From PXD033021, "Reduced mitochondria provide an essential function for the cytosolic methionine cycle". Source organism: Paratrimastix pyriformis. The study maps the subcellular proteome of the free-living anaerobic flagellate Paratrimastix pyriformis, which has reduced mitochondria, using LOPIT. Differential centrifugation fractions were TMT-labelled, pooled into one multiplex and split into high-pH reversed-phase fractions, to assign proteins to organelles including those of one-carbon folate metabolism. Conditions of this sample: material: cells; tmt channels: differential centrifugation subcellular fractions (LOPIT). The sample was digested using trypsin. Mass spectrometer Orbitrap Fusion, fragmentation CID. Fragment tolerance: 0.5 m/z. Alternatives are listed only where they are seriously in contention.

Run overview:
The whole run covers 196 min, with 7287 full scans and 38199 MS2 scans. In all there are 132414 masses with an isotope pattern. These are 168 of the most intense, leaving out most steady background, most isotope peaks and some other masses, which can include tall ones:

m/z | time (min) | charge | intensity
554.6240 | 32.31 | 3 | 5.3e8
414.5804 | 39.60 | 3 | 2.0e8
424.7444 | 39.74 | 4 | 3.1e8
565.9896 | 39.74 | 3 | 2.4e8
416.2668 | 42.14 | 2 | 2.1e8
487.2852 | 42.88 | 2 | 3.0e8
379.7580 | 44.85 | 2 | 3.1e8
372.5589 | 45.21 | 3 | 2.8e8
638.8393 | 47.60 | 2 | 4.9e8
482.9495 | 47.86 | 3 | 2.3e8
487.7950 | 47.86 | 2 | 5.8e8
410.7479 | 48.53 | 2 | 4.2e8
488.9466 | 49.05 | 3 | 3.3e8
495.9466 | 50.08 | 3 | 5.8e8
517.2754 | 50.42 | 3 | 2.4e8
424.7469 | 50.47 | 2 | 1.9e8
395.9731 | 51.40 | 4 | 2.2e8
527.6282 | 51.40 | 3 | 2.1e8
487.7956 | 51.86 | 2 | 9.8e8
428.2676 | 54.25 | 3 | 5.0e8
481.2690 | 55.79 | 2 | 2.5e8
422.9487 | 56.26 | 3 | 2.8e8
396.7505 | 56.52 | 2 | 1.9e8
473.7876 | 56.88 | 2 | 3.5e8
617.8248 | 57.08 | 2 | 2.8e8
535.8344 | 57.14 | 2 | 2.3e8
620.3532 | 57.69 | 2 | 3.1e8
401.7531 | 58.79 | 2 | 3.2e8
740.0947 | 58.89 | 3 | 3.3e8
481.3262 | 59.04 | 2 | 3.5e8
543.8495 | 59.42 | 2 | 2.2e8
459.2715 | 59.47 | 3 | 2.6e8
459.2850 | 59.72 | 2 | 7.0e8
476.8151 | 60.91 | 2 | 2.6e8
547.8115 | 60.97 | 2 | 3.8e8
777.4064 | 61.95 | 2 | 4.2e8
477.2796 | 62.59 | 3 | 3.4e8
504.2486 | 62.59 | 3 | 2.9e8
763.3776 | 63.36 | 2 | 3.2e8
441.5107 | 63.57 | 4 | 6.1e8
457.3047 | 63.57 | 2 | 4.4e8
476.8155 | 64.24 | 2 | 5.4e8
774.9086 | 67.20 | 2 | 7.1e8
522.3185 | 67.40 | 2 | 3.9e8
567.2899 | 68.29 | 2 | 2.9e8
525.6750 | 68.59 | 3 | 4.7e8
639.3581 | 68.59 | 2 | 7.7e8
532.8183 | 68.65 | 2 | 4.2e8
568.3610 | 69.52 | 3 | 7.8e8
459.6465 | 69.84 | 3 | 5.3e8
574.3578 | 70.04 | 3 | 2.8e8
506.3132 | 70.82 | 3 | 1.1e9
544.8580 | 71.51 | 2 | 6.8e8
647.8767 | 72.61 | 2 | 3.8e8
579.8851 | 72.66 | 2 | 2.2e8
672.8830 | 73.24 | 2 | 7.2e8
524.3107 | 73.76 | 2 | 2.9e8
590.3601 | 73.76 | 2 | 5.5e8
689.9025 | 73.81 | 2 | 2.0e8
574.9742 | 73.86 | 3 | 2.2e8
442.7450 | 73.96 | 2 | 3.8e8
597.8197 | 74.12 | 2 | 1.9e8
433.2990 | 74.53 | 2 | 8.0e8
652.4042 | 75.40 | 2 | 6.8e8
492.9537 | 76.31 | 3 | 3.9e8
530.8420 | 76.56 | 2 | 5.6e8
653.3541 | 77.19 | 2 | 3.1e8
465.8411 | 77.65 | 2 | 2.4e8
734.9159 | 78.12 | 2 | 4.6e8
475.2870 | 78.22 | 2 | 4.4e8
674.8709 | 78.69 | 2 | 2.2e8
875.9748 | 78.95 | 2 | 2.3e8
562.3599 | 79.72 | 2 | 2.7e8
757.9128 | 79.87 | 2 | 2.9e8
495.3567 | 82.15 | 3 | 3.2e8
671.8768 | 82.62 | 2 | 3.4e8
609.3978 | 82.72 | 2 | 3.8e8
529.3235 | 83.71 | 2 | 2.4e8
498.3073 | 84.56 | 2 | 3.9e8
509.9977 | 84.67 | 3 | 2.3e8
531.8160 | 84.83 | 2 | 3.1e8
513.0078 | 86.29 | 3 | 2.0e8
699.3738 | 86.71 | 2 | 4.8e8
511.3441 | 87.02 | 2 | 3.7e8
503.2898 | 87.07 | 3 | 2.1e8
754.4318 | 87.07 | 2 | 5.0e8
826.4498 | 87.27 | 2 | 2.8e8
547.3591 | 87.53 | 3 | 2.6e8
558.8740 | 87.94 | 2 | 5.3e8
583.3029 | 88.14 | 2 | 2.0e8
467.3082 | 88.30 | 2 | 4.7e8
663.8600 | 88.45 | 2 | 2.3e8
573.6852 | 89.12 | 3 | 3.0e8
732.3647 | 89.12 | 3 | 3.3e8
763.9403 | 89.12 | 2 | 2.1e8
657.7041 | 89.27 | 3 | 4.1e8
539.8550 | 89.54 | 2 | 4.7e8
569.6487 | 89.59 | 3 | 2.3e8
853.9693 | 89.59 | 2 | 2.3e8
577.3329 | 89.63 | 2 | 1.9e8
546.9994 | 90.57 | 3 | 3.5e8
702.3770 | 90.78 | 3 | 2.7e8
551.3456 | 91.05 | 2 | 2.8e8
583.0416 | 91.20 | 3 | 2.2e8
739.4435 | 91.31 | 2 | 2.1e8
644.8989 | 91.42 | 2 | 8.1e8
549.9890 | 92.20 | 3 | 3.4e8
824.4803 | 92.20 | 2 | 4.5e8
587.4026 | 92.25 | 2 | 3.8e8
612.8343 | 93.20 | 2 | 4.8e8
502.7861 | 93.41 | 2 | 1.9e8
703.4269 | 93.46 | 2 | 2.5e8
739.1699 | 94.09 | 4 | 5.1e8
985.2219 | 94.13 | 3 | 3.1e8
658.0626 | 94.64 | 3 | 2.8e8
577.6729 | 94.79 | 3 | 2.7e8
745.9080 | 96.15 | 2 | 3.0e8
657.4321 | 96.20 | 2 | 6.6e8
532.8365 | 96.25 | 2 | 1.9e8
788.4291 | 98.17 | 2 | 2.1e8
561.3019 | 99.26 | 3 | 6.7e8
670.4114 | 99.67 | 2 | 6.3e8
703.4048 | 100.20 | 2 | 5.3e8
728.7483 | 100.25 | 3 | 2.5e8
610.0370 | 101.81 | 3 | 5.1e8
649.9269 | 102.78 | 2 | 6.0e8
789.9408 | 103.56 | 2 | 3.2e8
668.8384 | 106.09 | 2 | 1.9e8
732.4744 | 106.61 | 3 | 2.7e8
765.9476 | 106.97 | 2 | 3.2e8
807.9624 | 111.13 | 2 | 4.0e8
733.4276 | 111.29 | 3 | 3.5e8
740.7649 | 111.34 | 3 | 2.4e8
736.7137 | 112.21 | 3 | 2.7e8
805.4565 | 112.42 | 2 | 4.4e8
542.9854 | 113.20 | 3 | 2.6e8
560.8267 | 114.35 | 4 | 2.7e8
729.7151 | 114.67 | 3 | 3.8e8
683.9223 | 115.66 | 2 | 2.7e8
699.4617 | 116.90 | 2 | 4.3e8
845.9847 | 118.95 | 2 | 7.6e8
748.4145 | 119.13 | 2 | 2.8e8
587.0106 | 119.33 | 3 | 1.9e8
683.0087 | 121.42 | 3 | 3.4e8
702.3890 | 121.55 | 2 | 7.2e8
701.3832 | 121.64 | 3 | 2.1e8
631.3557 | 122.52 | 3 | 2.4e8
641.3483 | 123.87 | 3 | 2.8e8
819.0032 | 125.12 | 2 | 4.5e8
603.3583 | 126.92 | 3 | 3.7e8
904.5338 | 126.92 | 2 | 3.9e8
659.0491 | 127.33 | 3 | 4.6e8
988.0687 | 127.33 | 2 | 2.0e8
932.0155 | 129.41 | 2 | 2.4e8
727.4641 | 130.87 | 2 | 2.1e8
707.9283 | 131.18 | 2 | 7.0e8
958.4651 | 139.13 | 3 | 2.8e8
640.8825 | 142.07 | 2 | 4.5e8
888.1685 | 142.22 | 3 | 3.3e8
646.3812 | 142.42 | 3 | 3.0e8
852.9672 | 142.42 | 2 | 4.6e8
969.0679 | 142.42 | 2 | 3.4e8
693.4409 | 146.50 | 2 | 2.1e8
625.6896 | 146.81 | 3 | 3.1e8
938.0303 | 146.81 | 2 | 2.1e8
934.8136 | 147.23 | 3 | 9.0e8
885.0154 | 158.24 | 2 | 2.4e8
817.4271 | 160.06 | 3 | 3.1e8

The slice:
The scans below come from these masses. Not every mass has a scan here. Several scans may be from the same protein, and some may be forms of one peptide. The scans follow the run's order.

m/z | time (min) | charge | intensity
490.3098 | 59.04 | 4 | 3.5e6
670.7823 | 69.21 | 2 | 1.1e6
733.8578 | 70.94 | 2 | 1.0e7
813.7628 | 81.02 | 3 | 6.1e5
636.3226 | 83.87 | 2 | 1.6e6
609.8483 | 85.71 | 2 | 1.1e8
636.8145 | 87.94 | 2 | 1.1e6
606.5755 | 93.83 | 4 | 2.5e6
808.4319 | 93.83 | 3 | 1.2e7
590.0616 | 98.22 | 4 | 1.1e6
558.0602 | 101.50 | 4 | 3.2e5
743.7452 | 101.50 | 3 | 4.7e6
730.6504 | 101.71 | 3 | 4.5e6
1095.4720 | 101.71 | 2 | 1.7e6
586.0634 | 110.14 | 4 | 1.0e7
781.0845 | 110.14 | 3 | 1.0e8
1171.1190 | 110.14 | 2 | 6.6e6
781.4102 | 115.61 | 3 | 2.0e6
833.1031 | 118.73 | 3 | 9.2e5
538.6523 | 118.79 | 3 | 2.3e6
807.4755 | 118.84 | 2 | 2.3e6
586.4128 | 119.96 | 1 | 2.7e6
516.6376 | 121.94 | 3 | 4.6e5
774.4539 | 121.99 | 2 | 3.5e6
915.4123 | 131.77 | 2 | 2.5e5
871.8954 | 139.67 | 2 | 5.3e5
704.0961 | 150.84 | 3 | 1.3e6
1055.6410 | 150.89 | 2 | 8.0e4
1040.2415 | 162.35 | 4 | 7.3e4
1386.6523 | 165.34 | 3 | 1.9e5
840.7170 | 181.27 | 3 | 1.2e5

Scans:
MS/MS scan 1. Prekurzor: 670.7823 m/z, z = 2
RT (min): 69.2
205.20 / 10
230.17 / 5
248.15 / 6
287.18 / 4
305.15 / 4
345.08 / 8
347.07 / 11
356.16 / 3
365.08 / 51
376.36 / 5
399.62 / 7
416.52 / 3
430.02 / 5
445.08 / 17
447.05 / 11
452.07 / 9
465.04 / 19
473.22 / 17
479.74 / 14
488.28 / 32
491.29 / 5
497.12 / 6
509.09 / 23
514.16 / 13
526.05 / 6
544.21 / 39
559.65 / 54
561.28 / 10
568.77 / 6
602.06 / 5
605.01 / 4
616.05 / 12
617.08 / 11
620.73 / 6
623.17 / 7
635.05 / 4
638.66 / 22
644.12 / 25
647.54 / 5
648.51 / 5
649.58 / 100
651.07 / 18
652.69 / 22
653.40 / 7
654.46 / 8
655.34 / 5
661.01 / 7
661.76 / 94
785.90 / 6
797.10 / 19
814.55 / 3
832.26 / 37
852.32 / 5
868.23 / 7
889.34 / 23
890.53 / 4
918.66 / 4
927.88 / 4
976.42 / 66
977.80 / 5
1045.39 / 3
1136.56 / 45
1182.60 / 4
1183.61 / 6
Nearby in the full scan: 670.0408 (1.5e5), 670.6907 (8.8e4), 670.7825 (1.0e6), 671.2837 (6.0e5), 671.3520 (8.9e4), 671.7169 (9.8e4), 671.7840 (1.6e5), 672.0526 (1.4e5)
Peak identities:
mz,ion
205.20,y1
365.08,y2
452.07,y3
509.09,y4
797.10,y6
868.23,y7
345.08,b1
473.22,b2
544.21,b3
832.26,b5
889.34,b6
976.42,b7
1136.56,b8
347.07,y2-H2O
651.07,y5-H2O
445.08,a2
661.76,p-H2O(2+)
890.53,b6 13C
First choice: [TMT6plex]-DQAQC[Carbamidomethyl]GSC[Carbamidomethyl]W
Probability: 99%
Next best: nothing close

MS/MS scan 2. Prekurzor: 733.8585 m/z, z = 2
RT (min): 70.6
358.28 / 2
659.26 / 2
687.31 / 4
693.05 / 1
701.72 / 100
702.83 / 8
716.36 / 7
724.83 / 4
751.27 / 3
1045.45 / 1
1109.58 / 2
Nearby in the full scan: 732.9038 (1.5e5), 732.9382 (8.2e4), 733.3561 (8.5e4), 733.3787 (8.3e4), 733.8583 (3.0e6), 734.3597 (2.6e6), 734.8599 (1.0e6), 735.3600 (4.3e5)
Peak identities:
mz,ion
751.27,y6
358.28,b1
716.36,b4
724.83,p-H2O(2+)
First choice: [TMT6plex]-QWGDC[Carbamidomethyl]M[Oxidation]VAVR
Probability: 60%
Next best: nothing close

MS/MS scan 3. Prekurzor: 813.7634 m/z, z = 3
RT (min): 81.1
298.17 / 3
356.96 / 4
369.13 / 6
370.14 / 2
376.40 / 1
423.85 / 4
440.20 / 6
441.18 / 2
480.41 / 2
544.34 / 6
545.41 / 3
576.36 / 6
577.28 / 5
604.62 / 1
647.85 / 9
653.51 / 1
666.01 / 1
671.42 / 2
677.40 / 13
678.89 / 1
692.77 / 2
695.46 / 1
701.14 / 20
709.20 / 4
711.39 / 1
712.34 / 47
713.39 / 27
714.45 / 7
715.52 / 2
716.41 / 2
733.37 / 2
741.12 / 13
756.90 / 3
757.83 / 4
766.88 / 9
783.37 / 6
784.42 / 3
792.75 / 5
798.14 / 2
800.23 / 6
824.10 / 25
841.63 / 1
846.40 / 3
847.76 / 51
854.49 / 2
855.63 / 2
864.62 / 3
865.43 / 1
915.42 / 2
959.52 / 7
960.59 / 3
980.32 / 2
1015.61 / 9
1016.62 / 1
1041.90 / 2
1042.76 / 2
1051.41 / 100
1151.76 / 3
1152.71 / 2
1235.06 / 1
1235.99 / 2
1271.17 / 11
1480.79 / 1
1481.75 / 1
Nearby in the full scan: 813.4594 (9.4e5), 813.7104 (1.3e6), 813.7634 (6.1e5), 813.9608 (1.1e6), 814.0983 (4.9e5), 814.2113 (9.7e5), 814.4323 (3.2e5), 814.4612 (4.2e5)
Peak identities:
mz,ion
741.12,y11(2+)
709.20,b5
846.40,b6
423.85,b6(2+)
959.52,b7
480.41,b7(2+)
756.90,b13(2+)
647.85,y9-H2O(2+)
960.59,b7 13C
First choice: [TMT6plex]-AASYSHIPASGIQQEM[Oxidation]FK[TMT6plex]
Probability: 90%
Next best: nothing close

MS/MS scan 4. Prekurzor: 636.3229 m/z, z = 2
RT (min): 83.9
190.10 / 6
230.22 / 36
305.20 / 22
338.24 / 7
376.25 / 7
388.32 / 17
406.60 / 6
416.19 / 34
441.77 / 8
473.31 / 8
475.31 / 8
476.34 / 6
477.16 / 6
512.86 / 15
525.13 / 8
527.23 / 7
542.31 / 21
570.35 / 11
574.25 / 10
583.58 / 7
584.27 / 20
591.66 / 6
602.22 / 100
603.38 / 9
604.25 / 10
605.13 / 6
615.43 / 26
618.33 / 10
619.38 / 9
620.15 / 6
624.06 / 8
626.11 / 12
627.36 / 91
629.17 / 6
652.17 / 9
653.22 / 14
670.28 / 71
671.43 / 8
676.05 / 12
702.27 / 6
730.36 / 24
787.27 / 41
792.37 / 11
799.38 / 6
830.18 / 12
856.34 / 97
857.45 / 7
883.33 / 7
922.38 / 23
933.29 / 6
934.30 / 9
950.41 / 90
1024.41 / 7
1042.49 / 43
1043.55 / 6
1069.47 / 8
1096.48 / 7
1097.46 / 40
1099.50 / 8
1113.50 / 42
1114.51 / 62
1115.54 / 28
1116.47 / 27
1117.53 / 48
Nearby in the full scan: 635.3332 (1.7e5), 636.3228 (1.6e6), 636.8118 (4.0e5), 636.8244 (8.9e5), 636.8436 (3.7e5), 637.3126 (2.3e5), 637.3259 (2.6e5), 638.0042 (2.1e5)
Peak identities:
mz,ion
542.31,y4
670.28,y5
799.38,y6
856.34,y7
416.19,b1
473.31,b2
602.22,b3
730.36,b4
787.27,b5
950.41,b6
1097.46,b7
305.20,y2-NH3
525.13,y4-NH3
653.22,y5-NH3
584.27,b3-H2O
933.29,b6-NH3
388.32,a1
574.25,a3
702.27,a4
922.38,a6
1069.47,a7
627.36,p-H2O(2+)
603.38,b3 13C
671.43,y5 13C
857.45,y7 13C
First choice: [TMT6plex]-WGEQGYFR
Probability: 99%
Next best: nothing close

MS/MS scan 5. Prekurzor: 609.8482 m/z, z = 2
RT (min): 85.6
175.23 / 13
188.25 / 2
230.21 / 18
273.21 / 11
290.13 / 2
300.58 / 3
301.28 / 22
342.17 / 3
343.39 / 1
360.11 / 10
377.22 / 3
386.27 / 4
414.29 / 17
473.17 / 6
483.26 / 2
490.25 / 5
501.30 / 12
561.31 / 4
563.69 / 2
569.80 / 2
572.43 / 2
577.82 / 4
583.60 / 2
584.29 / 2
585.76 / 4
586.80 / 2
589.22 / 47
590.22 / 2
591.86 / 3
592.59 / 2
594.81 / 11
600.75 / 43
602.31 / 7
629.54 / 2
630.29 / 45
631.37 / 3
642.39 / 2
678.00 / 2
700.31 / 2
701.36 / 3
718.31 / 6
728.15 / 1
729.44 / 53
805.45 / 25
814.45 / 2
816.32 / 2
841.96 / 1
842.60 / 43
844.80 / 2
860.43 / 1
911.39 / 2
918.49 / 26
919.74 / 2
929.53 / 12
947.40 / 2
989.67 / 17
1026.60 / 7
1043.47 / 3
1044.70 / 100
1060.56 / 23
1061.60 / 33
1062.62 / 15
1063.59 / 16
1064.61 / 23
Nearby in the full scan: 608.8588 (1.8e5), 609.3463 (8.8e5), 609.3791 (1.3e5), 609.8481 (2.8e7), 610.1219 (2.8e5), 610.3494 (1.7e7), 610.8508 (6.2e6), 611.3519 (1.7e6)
Peak identities:
mz,ion
175.23,y1
290.13,y2
377.22,y3
490.25,y4
589.22,y5
718.31,y6
805.45,y7
918.49,y8
301.28,b1
414.29,b2
501.30,b3
630.29,b4
729.44,b5
842.60,b6
929.53,b7
1044.70,b8
700.31,y6-H2O
483.26,b3-H2O
1026.60,b8-H2O
273.21,a1
386.27,a2
602.31,a4
814.45,a6
360.11,y3-NH3 or y6(2+)
600.75,p-H2O(2+)
590.22,y5 13C
631.37,b4 13C
First choice: [TMT6plex]-ALSEVLSDR
Probability: 99%
Next best: nothing close

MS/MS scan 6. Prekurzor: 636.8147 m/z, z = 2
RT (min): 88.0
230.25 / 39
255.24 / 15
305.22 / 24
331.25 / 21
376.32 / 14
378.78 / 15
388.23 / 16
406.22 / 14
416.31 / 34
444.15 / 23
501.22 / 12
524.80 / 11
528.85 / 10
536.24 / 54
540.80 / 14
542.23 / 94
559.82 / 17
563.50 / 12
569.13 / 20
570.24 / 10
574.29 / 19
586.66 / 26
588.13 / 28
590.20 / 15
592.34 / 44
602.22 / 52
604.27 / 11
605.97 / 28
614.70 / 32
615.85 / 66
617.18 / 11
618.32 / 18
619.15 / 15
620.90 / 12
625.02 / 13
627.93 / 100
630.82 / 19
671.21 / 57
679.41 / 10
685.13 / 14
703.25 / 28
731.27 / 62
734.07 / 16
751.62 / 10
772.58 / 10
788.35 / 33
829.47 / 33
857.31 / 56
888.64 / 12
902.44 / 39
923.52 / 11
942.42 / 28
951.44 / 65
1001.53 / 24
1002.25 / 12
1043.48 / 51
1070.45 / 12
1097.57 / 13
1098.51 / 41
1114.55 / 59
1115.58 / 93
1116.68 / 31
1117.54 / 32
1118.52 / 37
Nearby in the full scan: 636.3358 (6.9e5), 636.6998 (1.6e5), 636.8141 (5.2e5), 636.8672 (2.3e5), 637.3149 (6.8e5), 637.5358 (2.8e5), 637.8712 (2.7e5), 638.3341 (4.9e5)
Relative to scan 4, the neutral mass is about 0.98 Da heavier. The peaks in common include that scan's b1, b3 and y4.
Peak identities:
mz,ion
542.23,y4
671.21,y5
857.31,y7
416.31,b1
602.22,b3
731.27,b4
788.35,b5
951.44,b6
1098.51,b7
388.23,a1
574.29,a3
1070.45,a7
627.93,p-H2O(2+)
First choice: [TMT6plex]-WGEQ[Deamidated]GYFR
Probability: 99%
Next best: nothing close

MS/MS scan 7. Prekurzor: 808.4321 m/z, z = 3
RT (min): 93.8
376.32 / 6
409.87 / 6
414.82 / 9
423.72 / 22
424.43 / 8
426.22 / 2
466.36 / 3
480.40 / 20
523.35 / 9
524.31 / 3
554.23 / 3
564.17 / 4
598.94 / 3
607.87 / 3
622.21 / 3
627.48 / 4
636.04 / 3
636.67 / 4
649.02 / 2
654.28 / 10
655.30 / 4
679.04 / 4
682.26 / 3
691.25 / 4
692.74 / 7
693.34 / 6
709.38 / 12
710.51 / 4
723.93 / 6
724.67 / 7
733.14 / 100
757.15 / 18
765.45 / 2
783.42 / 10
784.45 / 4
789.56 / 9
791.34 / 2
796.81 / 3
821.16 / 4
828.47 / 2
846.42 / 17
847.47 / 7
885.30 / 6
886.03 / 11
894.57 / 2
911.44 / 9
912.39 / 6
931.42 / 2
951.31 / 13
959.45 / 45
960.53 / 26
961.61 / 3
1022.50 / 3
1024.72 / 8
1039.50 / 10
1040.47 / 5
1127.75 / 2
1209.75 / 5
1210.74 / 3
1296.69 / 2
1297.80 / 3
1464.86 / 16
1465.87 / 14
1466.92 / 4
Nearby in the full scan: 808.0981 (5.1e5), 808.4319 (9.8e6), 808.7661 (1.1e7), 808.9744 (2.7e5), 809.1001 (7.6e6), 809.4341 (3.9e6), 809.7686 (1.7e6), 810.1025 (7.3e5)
Against scan 3, this peptide measures about 15.99 Da lighter. The peaks in common include scan 3's b5, b6, b6(2+), b7, b7(2+) and b13(2+). Moved by the same mass, divided by the ion's charge: scan 3's y11(2+) to 733.14.
Peak identities:
mz,ion
376.32,y1
523.35,y2
654.28,y3
783.42,y4
911.44,y5
1039.50,y6
1209.75,y8
1296.69,y9
649.02,y9(2+)
1464.86,y11
733.14,y11(2+)
789.56,y12(2+)
622.21,b4
709.38,b5
846.42,b6
423.72,b6(2+)
959.45,b7
480.40,b7(2+)
1127.75,b9
607.87,b10(2+)
757.15,b13(2+)
821.16,b14(2+)
951.31,b16(2+)
1024.72,b17(2+)
765.45,y4-H2O
1022.50,y6-NH3
828.47,b6-H2O
414.82,b6-H2O(2+)
524.31,y2 13C
655.30,y3 13C
710.51,b5 13C
784.45,y4 13C
847.47,b6 13C
912.39,y5 13C
960.53,b7 13C
1040.47,y6 13C
1210.74,y8 13C
1465.87,y11 13C
First choice: [TMT6plex]-AASYSHIPASGIQQEMFK[TMT6plex]
Probability: 99%
Next best: nothing close

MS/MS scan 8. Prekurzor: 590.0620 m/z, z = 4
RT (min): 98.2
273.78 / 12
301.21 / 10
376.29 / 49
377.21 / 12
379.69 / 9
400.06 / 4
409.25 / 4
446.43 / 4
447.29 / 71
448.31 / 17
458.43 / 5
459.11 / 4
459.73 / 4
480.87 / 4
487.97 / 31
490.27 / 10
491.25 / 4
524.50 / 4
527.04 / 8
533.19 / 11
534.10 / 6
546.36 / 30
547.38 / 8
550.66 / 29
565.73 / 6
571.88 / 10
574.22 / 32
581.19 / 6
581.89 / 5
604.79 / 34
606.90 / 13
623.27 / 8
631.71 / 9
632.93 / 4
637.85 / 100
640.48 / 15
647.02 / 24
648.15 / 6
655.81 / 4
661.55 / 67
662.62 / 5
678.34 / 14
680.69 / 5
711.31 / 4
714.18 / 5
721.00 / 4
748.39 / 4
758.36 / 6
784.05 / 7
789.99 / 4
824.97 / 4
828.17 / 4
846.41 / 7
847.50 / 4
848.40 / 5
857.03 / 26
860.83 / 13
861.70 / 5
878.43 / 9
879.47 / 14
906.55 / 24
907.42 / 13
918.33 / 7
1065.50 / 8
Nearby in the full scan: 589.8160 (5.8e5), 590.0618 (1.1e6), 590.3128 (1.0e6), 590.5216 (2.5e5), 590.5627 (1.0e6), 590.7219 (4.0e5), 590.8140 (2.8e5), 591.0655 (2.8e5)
Peak identities:
mz,ion
376.29,y1
447.29,y2
546.36,y3
273.78,y3(2+)
647.02,y11(2+)
758.36,b6
379.69,b6(2+)
918.33,b7
1065.50,b8
533.19,b8(2+)
581.89,b9(2+)
857.03,b15(2+)
906.55,b16(2+)
377.21,y1 13C
448.31,y2 13C
547.38,y3 13C
First choice: [TMT6plex]-GLATDAC[Carbamidomethyl]M[Oxidation]PYTSAAGVVAK[TMT6plex]
Probability: 90%
Next best: nothing close

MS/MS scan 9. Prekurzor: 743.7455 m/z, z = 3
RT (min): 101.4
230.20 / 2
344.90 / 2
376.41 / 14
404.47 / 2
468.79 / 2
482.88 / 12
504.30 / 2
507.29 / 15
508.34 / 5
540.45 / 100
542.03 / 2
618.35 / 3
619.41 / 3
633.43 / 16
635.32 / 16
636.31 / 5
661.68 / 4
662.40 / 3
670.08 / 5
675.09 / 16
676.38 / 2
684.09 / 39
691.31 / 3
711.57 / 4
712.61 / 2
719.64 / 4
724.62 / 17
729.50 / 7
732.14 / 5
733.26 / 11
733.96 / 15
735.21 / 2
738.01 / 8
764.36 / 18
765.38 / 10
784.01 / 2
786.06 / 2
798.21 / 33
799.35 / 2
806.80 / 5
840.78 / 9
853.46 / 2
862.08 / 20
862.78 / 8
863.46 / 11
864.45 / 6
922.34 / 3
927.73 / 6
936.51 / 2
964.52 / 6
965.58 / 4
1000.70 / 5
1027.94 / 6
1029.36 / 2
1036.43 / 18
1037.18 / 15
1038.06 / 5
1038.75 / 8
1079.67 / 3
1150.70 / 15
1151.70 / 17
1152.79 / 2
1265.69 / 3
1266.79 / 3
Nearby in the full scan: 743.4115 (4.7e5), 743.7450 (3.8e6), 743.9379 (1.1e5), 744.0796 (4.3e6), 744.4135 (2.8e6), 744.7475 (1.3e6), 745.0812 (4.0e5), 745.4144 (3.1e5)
Peak identities:
mz,ion
376.41,y1
507.29,y2
635.32,y3
764.36,y4
863.46,y5
1150.70,y7
1079.67,b5
540.45,b5(2+)
684.09,b7(2+)
733.26,b8(2+)
798.21,b9(2+)
862.08,b10(2+)
927.73,b11(2+)
618.35,y3-NH3
675.09,b7-H2O(2+)
724.62,b8-H2O(2+)
482.88,y6(2+) or b4(2+)
633.43,y8(2+) or b6(2+)
508.34,y2 13C
636.31,y3 13C
765.38,y4 13C
864.45,y5 13C
First choice: [TMT6plex]-TK[TMT6plex]FEDWTVEQMK[TMT6plex]
Probability: 99%
Next best: nothing close

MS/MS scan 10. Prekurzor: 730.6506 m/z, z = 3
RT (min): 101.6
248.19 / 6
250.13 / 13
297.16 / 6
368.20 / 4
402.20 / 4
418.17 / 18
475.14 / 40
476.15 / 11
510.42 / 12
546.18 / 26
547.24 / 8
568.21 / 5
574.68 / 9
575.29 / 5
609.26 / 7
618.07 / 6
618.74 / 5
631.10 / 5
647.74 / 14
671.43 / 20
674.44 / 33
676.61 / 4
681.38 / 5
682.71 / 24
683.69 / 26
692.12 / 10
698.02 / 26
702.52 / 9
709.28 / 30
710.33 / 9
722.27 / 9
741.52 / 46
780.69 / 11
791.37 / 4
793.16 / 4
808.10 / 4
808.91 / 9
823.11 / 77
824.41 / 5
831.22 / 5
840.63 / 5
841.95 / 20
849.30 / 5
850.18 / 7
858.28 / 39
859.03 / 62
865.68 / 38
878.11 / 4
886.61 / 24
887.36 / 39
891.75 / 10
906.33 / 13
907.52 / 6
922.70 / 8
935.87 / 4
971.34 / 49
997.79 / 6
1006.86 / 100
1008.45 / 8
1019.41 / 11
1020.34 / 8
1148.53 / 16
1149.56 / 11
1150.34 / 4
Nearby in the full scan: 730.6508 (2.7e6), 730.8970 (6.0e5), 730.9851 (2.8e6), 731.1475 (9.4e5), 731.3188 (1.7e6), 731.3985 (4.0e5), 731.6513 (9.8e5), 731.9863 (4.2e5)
Peak identities:
mz,ion
250.13,y2
418.17,y4
475.14,y5
546.18,y6
709.28,y7
791.37,b5
906.33,b6
1019.41,b7
510.42,b7(2+)
1148.53,b8
692.12,b10(2+)
741.52,b11(2+)
823.11,b12(2+)
858.28,b13(2+)
887.36,b14(2+)
971.34,b16(2+)
1006.86,b17(2+)
609.26,b9-H2O(2+)
682.71,b10-H2O(2+)
476.15,y5 13C
547.24,y6 13C
710.33,y7 13C
907.52,b6 13C
1020.34,b7 13C
1149.56,b8 13C
First choice: [TMT6plex]-GTNEC[Carbamidomethyl]DIESM[Oxidation]VYAGPAAC[Carbamidomethyl]
Probability: 90%
Next best: nothing close

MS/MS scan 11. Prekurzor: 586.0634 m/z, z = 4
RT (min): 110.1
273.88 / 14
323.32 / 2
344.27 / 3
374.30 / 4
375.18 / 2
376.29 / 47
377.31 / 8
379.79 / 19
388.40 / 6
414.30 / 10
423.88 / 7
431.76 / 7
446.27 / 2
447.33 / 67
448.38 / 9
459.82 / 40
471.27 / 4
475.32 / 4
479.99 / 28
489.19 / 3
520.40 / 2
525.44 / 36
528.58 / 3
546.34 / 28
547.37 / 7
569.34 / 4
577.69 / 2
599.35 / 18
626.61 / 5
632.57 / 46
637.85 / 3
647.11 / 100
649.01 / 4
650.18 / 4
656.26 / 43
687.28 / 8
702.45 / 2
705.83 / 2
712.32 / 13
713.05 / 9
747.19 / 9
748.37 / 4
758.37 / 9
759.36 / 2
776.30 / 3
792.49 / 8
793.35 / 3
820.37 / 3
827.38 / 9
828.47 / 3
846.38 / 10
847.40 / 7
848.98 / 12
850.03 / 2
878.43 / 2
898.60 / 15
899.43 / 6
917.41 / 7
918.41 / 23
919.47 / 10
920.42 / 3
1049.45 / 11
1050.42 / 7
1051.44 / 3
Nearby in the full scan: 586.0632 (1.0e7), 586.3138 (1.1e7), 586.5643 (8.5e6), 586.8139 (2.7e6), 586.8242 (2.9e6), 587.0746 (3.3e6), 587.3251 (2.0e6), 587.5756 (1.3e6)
Compared with scan 8, the neutral mass is about 15.99 Da lighter. Recurring here: scan 8's b6, b6(2+), b7, y1, y2, y3, y3(2+) and y11(2+). Shifted by that mass, divided by the ion's charge: that scan's b8 to 1049.45, b8(2+) to 525.44, b15(2+) to 848.98, b16(2+) to 898.60.
Peak identities:
mz,ion
376.29,y1
447.33,y2
546.34,y3
273.88,y3(2+)
702.45,y5
647.11,y11(2+)
712.32,y12(2+)
792.49,y13(2+)
471.27,b3
687.28,b5
758.37,b6
379.79,b6(2+)
918.41,b7
459.82,b7(2+)
1049.45,b8
525.44,b8(2+)
705.83,b11(2+)
820.37,b14(2+)
848.98,b15(2+)
898.60,b16(2+)
377.31,y1 13C
448.38,y2 13C
547.37,y3 13C
759.36,b6 13C
919.47,b7 13C
1050.42,b8 13C
First choice: [TMT6plex]-GLATDAC[Carbamidomethyl]MPYTSAAGVVAK[TMT6plex]
Probability: 99%
Next best: nothing close

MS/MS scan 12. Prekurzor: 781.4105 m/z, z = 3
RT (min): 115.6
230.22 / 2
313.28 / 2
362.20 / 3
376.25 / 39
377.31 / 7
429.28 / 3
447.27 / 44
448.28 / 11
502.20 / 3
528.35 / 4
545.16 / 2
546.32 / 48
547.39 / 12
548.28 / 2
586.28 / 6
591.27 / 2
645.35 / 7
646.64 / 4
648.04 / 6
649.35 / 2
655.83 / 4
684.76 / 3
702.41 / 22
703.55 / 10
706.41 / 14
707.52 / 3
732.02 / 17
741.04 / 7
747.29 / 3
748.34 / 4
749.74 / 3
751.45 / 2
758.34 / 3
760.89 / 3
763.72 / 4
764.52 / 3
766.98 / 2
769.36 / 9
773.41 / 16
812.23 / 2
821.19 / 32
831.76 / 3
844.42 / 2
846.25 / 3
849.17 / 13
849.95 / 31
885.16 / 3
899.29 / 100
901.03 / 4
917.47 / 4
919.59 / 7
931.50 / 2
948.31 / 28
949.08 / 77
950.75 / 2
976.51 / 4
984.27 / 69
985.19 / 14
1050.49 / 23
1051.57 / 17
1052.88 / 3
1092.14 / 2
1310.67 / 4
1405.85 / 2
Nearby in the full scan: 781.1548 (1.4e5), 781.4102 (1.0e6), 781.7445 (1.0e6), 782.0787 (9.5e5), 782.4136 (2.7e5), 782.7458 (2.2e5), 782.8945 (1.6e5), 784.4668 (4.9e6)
Peak identities:
mz,ion
376.25,y1
447.27,y2
546.32,y3
645.35,y4
702.41,y5
773.41,y6
844.42,y7
931.50,y8
758.34,b6
849.17,b15(2+)
948.31,b17(2+)
429.28,y2-H2O
528.35,y3-H2O
377.31,y1 13C
448.28,y2 13C
547.39,y3 13C
703.55,y5 13C
First choice: [TMT6plex]-GLATDAC[Carbamidomethyl]MPYTSAAGVVAK[TMT6plex] at M+1
Probability: 90%
Next best: nothing close

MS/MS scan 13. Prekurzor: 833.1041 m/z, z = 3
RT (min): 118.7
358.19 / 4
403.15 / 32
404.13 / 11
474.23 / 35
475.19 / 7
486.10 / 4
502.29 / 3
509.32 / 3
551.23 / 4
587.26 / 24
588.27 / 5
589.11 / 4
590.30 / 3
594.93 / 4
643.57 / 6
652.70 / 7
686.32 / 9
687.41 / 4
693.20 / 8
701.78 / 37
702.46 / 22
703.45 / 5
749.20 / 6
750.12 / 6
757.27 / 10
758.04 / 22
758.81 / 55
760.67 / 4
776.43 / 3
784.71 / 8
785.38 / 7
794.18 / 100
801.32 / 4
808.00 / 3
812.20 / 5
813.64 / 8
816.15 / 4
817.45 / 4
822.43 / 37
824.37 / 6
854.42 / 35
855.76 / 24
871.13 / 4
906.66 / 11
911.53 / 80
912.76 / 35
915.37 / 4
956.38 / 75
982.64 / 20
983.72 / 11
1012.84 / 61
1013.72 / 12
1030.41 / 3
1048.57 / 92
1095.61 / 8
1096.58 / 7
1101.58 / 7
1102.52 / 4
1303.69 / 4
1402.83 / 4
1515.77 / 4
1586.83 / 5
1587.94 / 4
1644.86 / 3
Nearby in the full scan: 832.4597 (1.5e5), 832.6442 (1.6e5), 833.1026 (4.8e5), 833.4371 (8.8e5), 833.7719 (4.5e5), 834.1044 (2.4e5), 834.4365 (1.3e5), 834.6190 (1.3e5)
Peak identities:
mz,ion
403.15,y3
474.23,y4
587.26,y5
854.42,y8
911.53,y9
982.64,y10
1095.61,y11
358.19,b1
502.29,b3
915.37,b8
1030.41,b9
1101.58,b10
701.78,b13(2+)
1515.77,b14
758.81,b14(2+)
1586.83,b15
794.18,b15(2+)
822.43,b16(2+)
956.38,b19(2+)
1012.84,b20(2+)
784.71,b15-H2O(2+)
686.32,y6 or b5
757.27,b6 or y7
906.66,y19(2+) or b18(2+)
404.13,y3 13C
475.19,y4 13C
588.27,y5 13C
983.72,y10 13C
1102.52,b10 13C
1587.94,b15 13C
First choice: [TMT6plex]-QSGPSASADASDVLAGPAVLAPMR
Probability: 99%
Next best: nothing close

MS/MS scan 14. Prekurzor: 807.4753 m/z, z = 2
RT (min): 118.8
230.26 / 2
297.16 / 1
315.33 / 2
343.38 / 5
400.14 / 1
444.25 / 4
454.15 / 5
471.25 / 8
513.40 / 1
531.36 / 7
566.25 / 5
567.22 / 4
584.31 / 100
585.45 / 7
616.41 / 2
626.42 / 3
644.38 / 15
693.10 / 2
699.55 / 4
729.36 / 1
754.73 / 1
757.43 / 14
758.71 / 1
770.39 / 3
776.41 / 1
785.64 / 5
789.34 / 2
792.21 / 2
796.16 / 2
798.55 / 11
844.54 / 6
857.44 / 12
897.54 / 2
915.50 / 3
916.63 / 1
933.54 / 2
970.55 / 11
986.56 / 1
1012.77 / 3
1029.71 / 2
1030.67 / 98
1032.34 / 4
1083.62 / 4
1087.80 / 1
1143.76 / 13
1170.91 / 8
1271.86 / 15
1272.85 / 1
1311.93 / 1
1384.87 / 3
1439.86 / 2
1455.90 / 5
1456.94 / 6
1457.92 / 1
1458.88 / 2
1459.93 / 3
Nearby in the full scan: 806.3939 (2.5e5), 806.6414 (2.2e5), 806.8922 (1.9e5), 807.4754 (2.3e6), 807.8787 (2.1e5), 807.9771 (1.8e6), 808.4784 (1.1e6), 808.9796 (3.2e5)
Peak identities:
mz,ion
471.25,y4
584.31,y5
699.55,y6
770.39,y7
857.44,y8
970.55,y9
1083.62,y10
1170.91,y11
1271.86,y12
343.38,b1
444.25,b2
531.36,b3
644.38,b4
757.43,b5
844.54,b6
915.50,b7
1030.67,b8
1143.76,b9
1439.86,b12
454.15,y4-NH3
566.25,y5-H2O
626.42,b4-H2O
1012.77,b8-H2O
315.33,a1
616.41,a4
798.55,p-H2O(2+)
585.45,y5 13C
916.63,b7 13C
1272.85,y12 13C
First choice: [TMT6plex]-LTSLISADLPAQR
Probability: 99%
Next best: nothing close

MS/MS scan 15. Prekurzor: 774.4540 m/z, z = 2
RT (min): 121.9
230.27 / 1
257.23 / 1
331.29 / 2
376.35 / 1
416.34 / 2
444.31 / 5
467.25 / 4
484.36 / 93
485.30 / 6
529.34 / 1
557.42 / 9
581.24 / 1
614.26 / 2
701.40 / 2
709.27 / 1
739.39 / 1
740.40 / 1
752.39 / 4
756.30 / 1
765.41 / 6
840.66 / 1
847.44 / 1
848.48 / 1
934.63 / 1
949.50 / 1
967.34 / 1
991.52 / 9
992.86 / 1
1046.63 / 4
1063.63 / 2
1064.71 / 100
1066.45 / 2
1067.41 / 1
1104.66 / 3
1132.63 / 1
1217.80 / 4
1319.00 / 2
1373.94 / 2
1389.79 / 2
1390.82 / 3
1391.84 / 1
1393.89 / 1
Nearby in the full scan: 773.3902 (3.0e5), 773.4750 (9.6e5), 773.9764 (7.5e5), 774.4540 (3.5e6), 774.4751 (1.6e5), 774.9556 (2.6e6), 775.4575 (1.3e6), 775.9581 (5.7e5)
Peak identities:
mz,ion
484.36,y4
991.52,y9
1104.66,y10
1217.80,y11
331.29,b1
444.31,b2
557.42,b3
701.40,b5
1064.71,b8
1373.94,b11
467.25,y4-NH3
1046.63,b8-H2O
416.34,a2
765.41,p-H2O(2+)
485.30,y4 13C
First choice: [TMT6plex]-TLIGSFTDPIVR
Probability: 99%
Next best: nothing close

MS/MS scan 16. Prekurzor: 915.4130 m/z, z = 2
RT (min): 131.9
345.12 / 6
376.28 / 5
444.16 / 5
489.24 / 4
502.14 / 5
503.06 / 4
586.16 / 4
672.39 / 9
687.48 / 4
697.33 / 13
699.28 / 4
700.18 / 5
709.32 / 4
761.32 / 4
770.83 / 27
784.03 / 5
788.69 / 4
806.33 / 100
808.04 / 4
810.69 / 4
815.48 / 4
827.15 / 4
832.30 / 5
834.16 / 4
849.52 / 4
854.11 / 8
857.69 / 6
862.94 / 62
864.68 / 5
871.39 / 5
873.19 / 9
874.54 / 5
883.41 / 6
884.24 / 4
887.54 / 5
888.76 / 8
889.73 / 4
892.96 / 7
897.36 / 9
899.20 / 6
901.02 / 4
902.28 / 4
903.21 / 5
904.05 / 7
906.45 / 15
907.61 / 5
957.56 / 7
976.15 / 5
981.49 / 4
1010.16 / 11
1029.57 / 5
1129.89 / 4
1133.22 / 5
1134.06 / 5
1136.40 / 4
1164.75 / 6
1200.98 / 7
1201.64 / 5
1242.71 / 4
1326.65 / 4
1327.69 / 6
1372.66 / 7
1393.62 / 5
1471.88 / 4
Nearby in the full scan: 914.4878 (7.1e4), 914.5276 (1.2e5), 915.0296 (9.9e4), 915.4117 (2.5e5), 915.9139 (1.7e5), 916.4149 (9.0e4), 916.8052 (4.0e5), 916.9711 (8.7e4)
Relative to scan 1, this peptide measures about 489.26 Da heavier. The peaks in common include scan 1's b1, b5 and b8.
Peak identities:
mz,ion
345.12,b1
672.39,b4
832.30,b5
1136.40,b8
1393.62,b10
815.48,b5-NH3
871.39,b6-H2O
906.45,p-H2O(2+)
First choice: [TMT6plex]-DQAQC[Carbamidomethyl]GSC[Carbamidomethyl]WAFALS
Probability: 90%
Next best: nothing close

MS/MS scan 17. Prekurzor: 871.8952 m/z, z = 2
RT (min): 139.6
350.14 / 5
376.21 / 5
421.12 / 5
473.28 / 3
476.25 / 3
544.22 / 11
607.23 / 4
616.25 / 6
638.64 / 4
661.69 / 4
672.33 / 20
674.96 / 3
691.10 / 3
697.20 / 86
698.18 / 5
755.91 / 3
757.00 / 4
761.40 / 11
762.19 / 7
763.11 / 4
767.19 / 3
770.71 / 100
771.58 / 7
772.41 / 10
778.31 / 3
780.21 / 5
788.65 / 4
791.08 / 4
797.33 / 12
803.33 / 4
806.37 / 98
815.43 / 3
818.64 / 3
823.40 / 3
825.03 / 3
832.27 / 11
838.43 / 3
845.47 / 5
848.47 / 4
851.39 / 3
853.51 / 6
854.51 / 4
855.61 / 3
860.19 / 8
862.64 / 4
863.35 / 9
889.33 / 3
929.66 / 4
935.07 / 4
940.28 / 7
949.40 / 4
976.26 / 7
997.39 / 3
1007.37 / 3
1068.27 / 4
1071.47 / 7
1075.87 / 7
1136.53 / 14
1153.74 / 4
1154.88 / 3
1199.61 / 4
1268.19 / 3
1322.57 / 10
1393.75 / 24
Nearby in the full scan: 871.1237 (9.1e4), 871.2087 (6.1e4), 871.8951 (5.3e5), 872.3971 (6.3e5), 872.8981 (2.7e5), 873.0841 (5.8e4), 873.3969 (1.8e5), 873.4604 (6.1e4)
Against scan 16, this peptide measures about 87.04 Da lighter. Shared peaks include that scan's b4, b5, b8 and b10.
Peak identities:
mz,ion
350.14,y3
421.12,y4
607.23,y5
767.19,y6
1071.47,y9
1199.61,y10
473.28,b2
544.22,b3
672.33,b4
832.27,b5
889.33,b6
1136.53,b8
1322.57,b9
1393.75,b10
815.43,b5-NH3
First choice: [TMT6plex]-DQAQC[Carbamidomethyl]GSC[Carbamidomethyl]WAFAL
Probability: 99%
Next best: nothing close

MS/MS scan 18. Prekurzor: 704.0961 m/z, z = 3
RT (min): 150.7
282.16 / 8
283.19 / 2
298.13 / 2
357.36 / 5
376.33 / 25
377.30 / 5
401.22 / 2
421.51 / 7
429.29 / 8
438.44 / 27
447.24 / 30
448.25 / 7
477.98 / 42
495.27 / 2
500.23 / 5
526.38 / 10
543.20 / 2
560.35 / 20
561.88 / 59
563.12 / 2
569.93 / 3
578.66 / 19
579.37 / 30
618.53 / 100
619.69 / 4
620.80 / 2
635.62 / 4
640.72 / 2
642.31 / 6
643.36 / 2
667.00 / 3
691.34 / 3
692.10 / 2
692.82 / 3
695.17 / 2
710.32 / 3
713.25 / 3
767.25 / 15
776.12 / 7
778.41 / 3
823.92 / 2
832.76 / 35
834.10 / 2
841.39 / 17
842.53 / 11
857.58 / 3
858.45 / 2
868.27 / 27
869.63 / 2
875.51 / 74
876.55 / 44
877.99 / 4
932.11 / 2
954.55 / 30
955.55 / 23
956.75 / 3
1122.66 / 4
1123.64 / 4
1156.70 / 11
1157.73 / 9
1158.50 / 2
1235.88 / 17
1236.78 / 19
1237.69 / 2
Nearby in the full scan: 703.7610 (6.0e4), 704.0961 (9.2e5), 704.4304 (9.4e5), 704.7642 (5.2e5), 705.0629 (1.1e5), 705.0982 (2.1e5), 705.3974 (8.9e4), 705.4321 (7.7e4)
Peak identities:
mz,ion
376.33,y1
447.24,y2
560.35,y3
691.34,y4
778.41,y5
875.51,y6
438.44,y6(2+)
1156.70,y9
578.66,y9(2+)
635.62,y10(2+)
543.20,b3
642.31,b4
841.39,b6
954.55,b7
477.98,b7(2+)
526.38,b8(2+)
1122.66,b9
561.88,b9(2+)
1235.88,b10
618.53,b10(2+)
667.00,b11(2+)
710.32,b12(2+)
832.76,b14(2+)
868.27,b15(2+)
429.29,y2-H2O
857.58,y6-H2O
569.93,y9-H2O(2+)
377.30,y1 13C
448.25,y2 13C
643.36,b4 13C
842.53,b6 13C
876.55,y6 13C
955.55,b7 13C
1157.73,y9 13C
First choice: [TMT6plex]-AELVAQLPALPSMLAK[TMT6plex]
Probability: 99%
Next best: nothing close

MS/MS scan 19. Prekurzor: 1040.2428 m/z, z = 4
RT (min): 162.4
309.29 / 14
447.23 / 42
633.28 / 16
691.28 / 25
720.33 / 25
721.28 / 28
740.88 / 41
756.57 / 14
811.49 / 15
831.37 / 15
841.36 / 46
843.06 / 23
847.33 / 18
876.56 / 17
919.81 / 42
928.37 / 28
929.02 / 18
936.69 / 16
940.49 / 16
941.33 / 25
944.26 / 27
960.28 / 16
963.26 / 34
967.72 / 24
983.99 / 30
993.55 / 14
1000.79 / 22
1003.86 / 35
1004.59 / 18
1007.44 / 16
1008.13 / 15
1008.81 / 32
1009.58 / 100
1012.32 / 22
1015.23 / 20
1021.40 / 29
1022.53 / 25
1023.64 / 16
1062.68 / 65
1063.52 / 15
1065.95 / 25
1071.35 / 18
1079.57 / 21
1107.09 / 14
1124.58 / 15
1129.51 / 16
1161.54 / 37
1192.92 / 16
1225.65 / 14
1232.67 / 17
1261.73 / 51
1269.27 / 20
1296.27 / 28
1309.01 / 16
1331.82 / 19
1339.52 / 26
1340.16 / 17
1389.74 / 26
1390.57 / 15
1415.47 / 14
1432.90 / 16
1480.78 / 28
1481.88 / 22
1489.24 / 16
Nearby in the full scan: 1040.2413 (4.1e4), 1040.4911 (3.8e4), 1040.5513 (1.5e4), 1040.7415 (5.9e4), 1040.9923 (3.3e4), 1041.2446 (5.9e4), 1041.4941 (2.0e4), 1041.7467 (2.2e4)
Peak identities:
mz,ion
447.23,y2
633.28,y3
720.33,y4
993.55,y6
919.81,y15(2+)
1296.27,y21(2+)
1339.52,y22(2+)
841.36,b6
928.37,b7
1480.78,b12
740.88,b12(2+)
1161.54,b19(2+)
1007.44,b8-H2O
1481.88,b12 13C
First choice: [TMT6plex]-C[Carbamidomethyl]PAGLLSPQDLVSC[Carbamidomethyl]DYLDSGC[Carbamidomethyl]N[Deamidated]GGNLGNSWSWAK[TMT6plex]
Probability: 45%
Next best: [TMT6plex]-C[Carbamidomethyl]PAGLLSPQDLVSC[Carbamidomethyl]DYLDSGC[Carbamidomethyl]NGGN[Deamidated]LGNSWSWAK[TMT6plex] (confidence 15%); [TMT6plex]-C[Carbamidomethyl]PAGLLSPQDLVSC[Carbamidomethyl]DYLDSGC[Carbamidomethyl]NGGNLGN[Deamidated]SWSWAK[TMT6plex] (confidence 10%)
Too few site-determining ions to place the modification firmly.

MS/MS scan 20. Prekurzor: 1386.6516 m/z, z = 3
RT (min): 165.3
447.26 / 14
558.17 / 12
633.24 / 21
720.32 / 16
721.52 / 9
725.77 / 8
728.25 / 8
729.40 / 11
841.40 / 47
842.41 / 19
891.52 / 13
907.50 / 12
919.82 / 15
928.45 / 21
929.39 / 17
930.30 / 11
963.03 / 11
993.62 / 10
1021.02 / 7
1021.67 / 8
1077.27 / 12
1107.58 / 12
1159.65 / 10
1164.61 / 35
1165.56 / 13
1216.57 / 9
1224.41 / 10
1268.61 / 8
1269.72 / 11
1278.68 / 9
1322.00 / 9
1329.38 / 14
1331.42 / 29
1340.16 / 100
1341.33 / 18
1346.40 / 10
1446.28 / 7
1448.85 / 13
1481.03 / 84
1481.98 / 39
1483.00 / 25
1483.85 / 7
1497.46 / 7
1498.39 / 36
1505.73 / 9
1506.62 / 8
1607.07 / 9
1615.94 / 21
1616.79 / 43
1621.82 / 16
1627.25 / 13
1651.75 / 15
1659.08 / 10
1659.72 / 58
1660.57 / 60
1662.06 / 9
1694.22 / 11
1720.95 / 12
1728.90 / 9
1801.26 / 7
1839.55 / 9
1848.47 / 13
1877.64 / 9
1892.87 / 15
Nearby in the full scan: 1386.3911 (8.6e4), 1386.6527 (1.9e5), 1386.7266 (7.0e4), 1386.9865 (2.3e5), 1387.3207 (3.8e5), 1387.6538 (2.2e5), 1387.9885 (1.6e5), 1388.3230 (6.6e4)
Peak identities:
mz,ion
447.26,y2
633.24,y3
720.32,y4
993.62,y6
1107.58,y7
1164.61,y8
1505.73,y12
963.03,y16(2+)
1077.27,y18(2+)
1615.94,y27(2+)
1659.72,y28(2+)
1801.26,y31(2+)
558.17,b3
728.25,b5
841.40,b6
928.45,b7
1268.61,b10
1269.72,b21(2+)
1497.46,b26(2+)
842.41,b6 13C
1165.56,y8 13C
1506.62,y12 13C
First choice: [TMT6plex]-C[Carbamidomethyl]PAGLLSPQDLVSC[Carbamidomethyl]DYLDSGC[Carbamidomethyl]N[Deamidated]GGNLGNSWSWAK[TMT6plex]
Probability: 75%
Next best: nothing close

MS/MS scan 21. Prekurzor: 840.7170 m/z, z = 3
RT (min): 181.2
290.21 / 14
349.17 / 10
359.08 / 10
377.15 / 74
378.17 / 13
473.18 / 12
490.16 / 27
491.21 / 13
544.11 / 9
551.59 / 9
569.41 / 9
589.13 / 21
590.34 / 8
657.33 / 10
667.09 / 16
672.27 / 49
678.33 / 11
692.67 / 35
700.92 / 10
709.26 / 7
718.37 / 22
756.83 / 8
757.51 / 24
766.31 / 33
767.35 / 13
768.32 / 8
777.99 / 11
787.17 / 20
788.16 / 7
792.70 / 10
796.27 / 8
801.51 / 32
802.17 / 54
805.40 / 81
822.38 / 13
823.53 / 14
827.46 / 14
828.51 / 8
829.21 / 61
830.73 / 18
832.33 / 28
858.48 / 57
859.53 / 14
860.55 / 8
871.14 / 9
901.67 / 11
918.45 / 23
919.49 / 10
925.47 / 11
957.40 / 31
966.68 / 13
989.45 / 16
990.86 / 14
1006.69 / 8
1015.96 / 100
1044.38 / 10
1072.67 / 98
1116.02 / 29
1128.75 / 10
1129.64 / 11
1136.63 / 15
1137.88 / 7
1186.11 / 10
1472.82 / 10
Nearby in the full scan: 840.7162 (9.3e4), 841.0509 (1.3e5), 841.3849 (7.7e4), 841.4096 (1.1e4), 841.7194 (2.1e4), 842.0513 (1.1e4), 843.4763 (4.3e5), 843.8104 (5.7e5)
Against scan 17, this peptide measures about 777.35 Da heavier. Shared peaks include that scan's b2, b3, b4 and b5.
Peak identities:
mz,ion
290.21,y2
377.15,y3
490.16,y4
718.37,y6
805.40,y7
918.45,y8
989.45,y9
1136.63,y10
473.18,b2
544.11,b3
672.27,b4
832.33,b5
657.33,b9(2+)
692.67,b10(2+)
766.31,b11(2+)
802.17,b12(2+)
858.48,b13(2+)
966.68,b15(2+)
1015.96,b16(2+)
1072.67,b17(2+)
1116.02,b18(2+)
359.08,y3-H2O
757.51,b11-H2O(2+)
957.40,b15-H2O(2+)
378.17,y3 13C
919.49,y8 13C
First choice: [TMT6plex]-DQAQC[Carbamidomethyl]GSC[Trioxidation]WAFALSEVLSDR
Probability: 80%
Next best: nothing close

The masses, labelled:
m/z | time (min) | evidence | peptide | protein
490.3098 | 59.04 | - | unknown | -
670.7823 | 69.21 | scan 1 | [TMT6plex]-DQAQC[Carbamidomethyl]GSC[Carbamidomethyl]W | Gut-specific cysteine proteinase (A0ABQ8UFJ1)
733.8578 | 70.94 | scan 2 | [TMT6plex]-QWGDC[Carbamidomethyl]M[Oxidation]VAVR (uncertain) | Gut-specific cysteine proteinase (A0ABQ8UFJ1), if the peptide is right
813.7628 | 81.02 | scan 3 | [TMT6plex]-AASYSHIPASGIQQEM[Oxidation]FK[TMT6plex] | Gut-specific cysteine proteinase (A0ABQ8UFJ1)
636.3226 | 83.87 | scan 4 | [TMT6plex]-WGEQGYFR | Gut-specific cysteine proteinase (A0ABQ8UFJ1)
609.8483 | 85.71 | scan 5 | [TMT6plex]-ALSEVLSDR | Gut-specific cysteine proteinase (A0ABQ8UFJ1)
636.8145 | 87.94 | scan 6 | [TMT6plex]-WGEQ[Deamidated]GYFR | Gut-specific cysteine proteinase (A0ABQ8UFJ1)
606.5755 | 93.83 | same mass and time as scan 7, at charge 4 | [TMT6plex]-AASYSHIPASGIQQEMFK[TMT6plex] | Gut-specific cysteine proteinase (A0ABQ8UFJ1)
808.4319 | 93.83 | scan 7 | [TMT6plex]-AASYSHIPASGIQQEMFK[TMT6plex] | Gut-specific cysteine proteinase (A0ABQ8UFJ1)
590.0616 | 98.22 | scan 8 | [TMT6plex]-GLATDAC[Carbamidomethyl]M[Oxidation]PYTSAAGVVAK[TMT6plex] | Gut-specific cysteine proteinase (A0ABQ8UFJ1)
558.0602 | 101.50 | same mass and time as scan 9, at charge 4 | [TMT6plex]-TK[TMT6plex]FEDWTVEQMK[TMT6plex] | Gut-specific cysteine proteinase (A0ABQ8UFJ1)
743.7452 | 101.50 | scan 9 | [TMT6plex]-TK[TMT6plex]FEDWTVEQMK[TMT6plex] | Gut-specific cysteine proteinase (A0ABQ8UFJ1)
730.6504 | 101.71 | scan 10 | [TMT6plex]-GTNEC[Carbamidomethyl]DIESM[Oxidation]VYAGPAAC[Carbamidomethyl] | Gut-specific cysteine proteinase (A0ABQ8UFJ1)
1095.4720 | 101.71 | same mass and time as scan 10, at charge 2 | [TMT6plex]-GTNEC[Carbamidomethyl]DIESM[Oxidation]VYAGPAAC[Carbamidomethyl] | Gut-specific cysteine proteinase (A0ABQ8UFJ1)
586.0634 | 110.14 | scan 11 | [TMT6plex]-GLATDAC[Carbamidomethyl]MPYTSAAGVVAK[TMT6plex] | Gut-specific cysteine proteinase (A0ABQ8UFJ1)
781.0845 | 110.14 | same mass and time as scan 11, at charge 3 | [TMT6plex]-GLATDAC[Carbamidomethyl]MPYTSAAGVVAK[TMT6plex] | Gut-specific cysteine proteinase (A0ABQ8UFJ1)
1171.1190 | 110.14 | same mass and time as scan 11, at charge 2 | [TMT6plex]-GLATDAC[Carbamidomethyl]MPYTSAAGVVAK[TMT6plex] | Gut-specific cysteine proteinase (A0ABQ8UFJ1)
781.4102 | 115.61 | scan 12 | [TMT6plex]-GLATDAC[Carbamidomethyl]MPYTSAAGVVAK[TMT6plex] at M+1 | Gut-specific cysteine proteinase (A0ABQ8UFJ1)
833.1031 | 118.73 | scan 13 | [TMT6plex]-QSGPSASADASDVLAGPAVLAPMR | CDK5 regulatory subunit-associated protein 3 (A0ABQ8UWW2)
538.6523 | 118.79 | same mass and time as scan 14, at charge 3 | [TMT6plex]-LTSLISADLPAQR | CDK5 regulatory subunit-associated protein 3 (A0ABQ8UWW2)
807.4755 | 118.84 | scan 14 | [TMT6plex]-LTSLISADLPAQR | CDK5 regulatory subunit-associated protein 3 (A0ABQ8UWW2)
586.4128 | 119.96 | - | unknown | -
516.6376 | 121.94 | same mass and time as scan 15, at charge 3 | [TMT6plex]-TLIGSFTDPIVR | CDK5 regulatory subunit-associated protein 3 (A0ABQ8UWW2)
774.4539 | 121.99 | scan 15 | [TMT6plex]-TLIGSFTDPIVR | CDK5 regulatory subunit-associated protein 3 (A0ABQ8UWW2)
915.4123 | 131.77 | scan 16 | [TMT6plex]-DQAQC[Carbamidomethyl]GSC[Carbamidomethyl]WAFALS | Gut-specific cysteine proteinase (A0ABQ8UFJ1)
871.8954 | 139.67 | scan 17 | [TMT6plex]-DQAQC[Carbamidomethyl]GSC[Carbamidomethyl]WAFAL | Gut-specific cysteine proteinase (A0ABQ8UFJ1)
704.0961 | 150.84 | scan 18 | [TMT6plex]-AELVAQLPALPSMLAK[TMT6plex] | CDK5 regulatory subunit-associated protein 3 (A0ABQ8UWW2)
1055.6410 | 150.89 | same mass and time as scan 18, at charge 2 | [TMT6plex]-AELVAQLPALPSMLAK[TMT6plex] | CDK5 regulatory subunit-associated protein 3 (A0ABQ8UWW2)
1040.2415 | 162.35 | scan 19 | [TMT6plex]-C[Carbamidomethyl]PAGLLSPQDLVSC[Carbamidomethyl]DYLDSGC[Carbamidomethyl]N[Deamidated]GGNLGNSWSWAK[TMT6plex] (only a guess) | Gut-specific cysteine proteinase (A0ABQ8UFJ1), if the peptide is right
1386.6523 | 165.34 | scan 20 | [TMT6plex]-C[Carbamidomethyl]PAGLLSPQDLVSC[Carbamidomethyl]DYLDSGC[Carbamidomethyl]N[Deamidated]GGNLGNSWSWAK[TMT6plex] (uncertain) | Gut-specific cysteine proteinase (A0ABQ8UFJ1), if the peptide is right
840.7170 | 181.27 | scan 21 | [TMT6plex]-DQAQC[Carbamidomethyl]GSC[Trioxidation]WAFALSEVLSDR (uncertain) | Gut-specific cysteine proteinase (A0ABQ8UFJ1), if the peptide is right

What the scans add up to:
- Scans 1, 3, 4, 5, 6, 7, 8, 9, 10, 11, 12, 16 and 17: 9 peptides of Gut-specific cysteine proteinase (PAPYR_6315, A0ABQ8UFJ1). These scans cover residues 40-51, 92-111, 153-171, 187-204, 263-270 and 274-291 of its 291 residues. Scans 2, 19, 20 and 21 may belong here too.
- Scans 13, 14, 15 and 18: 4 peptides of CDK5 regulatory subunit-associated protein 3 (PAPYR_170, A0ABQ8UWW2). These scans cover residues 101-112, 135-147, 195-210 and 439-462 of its 568 residues.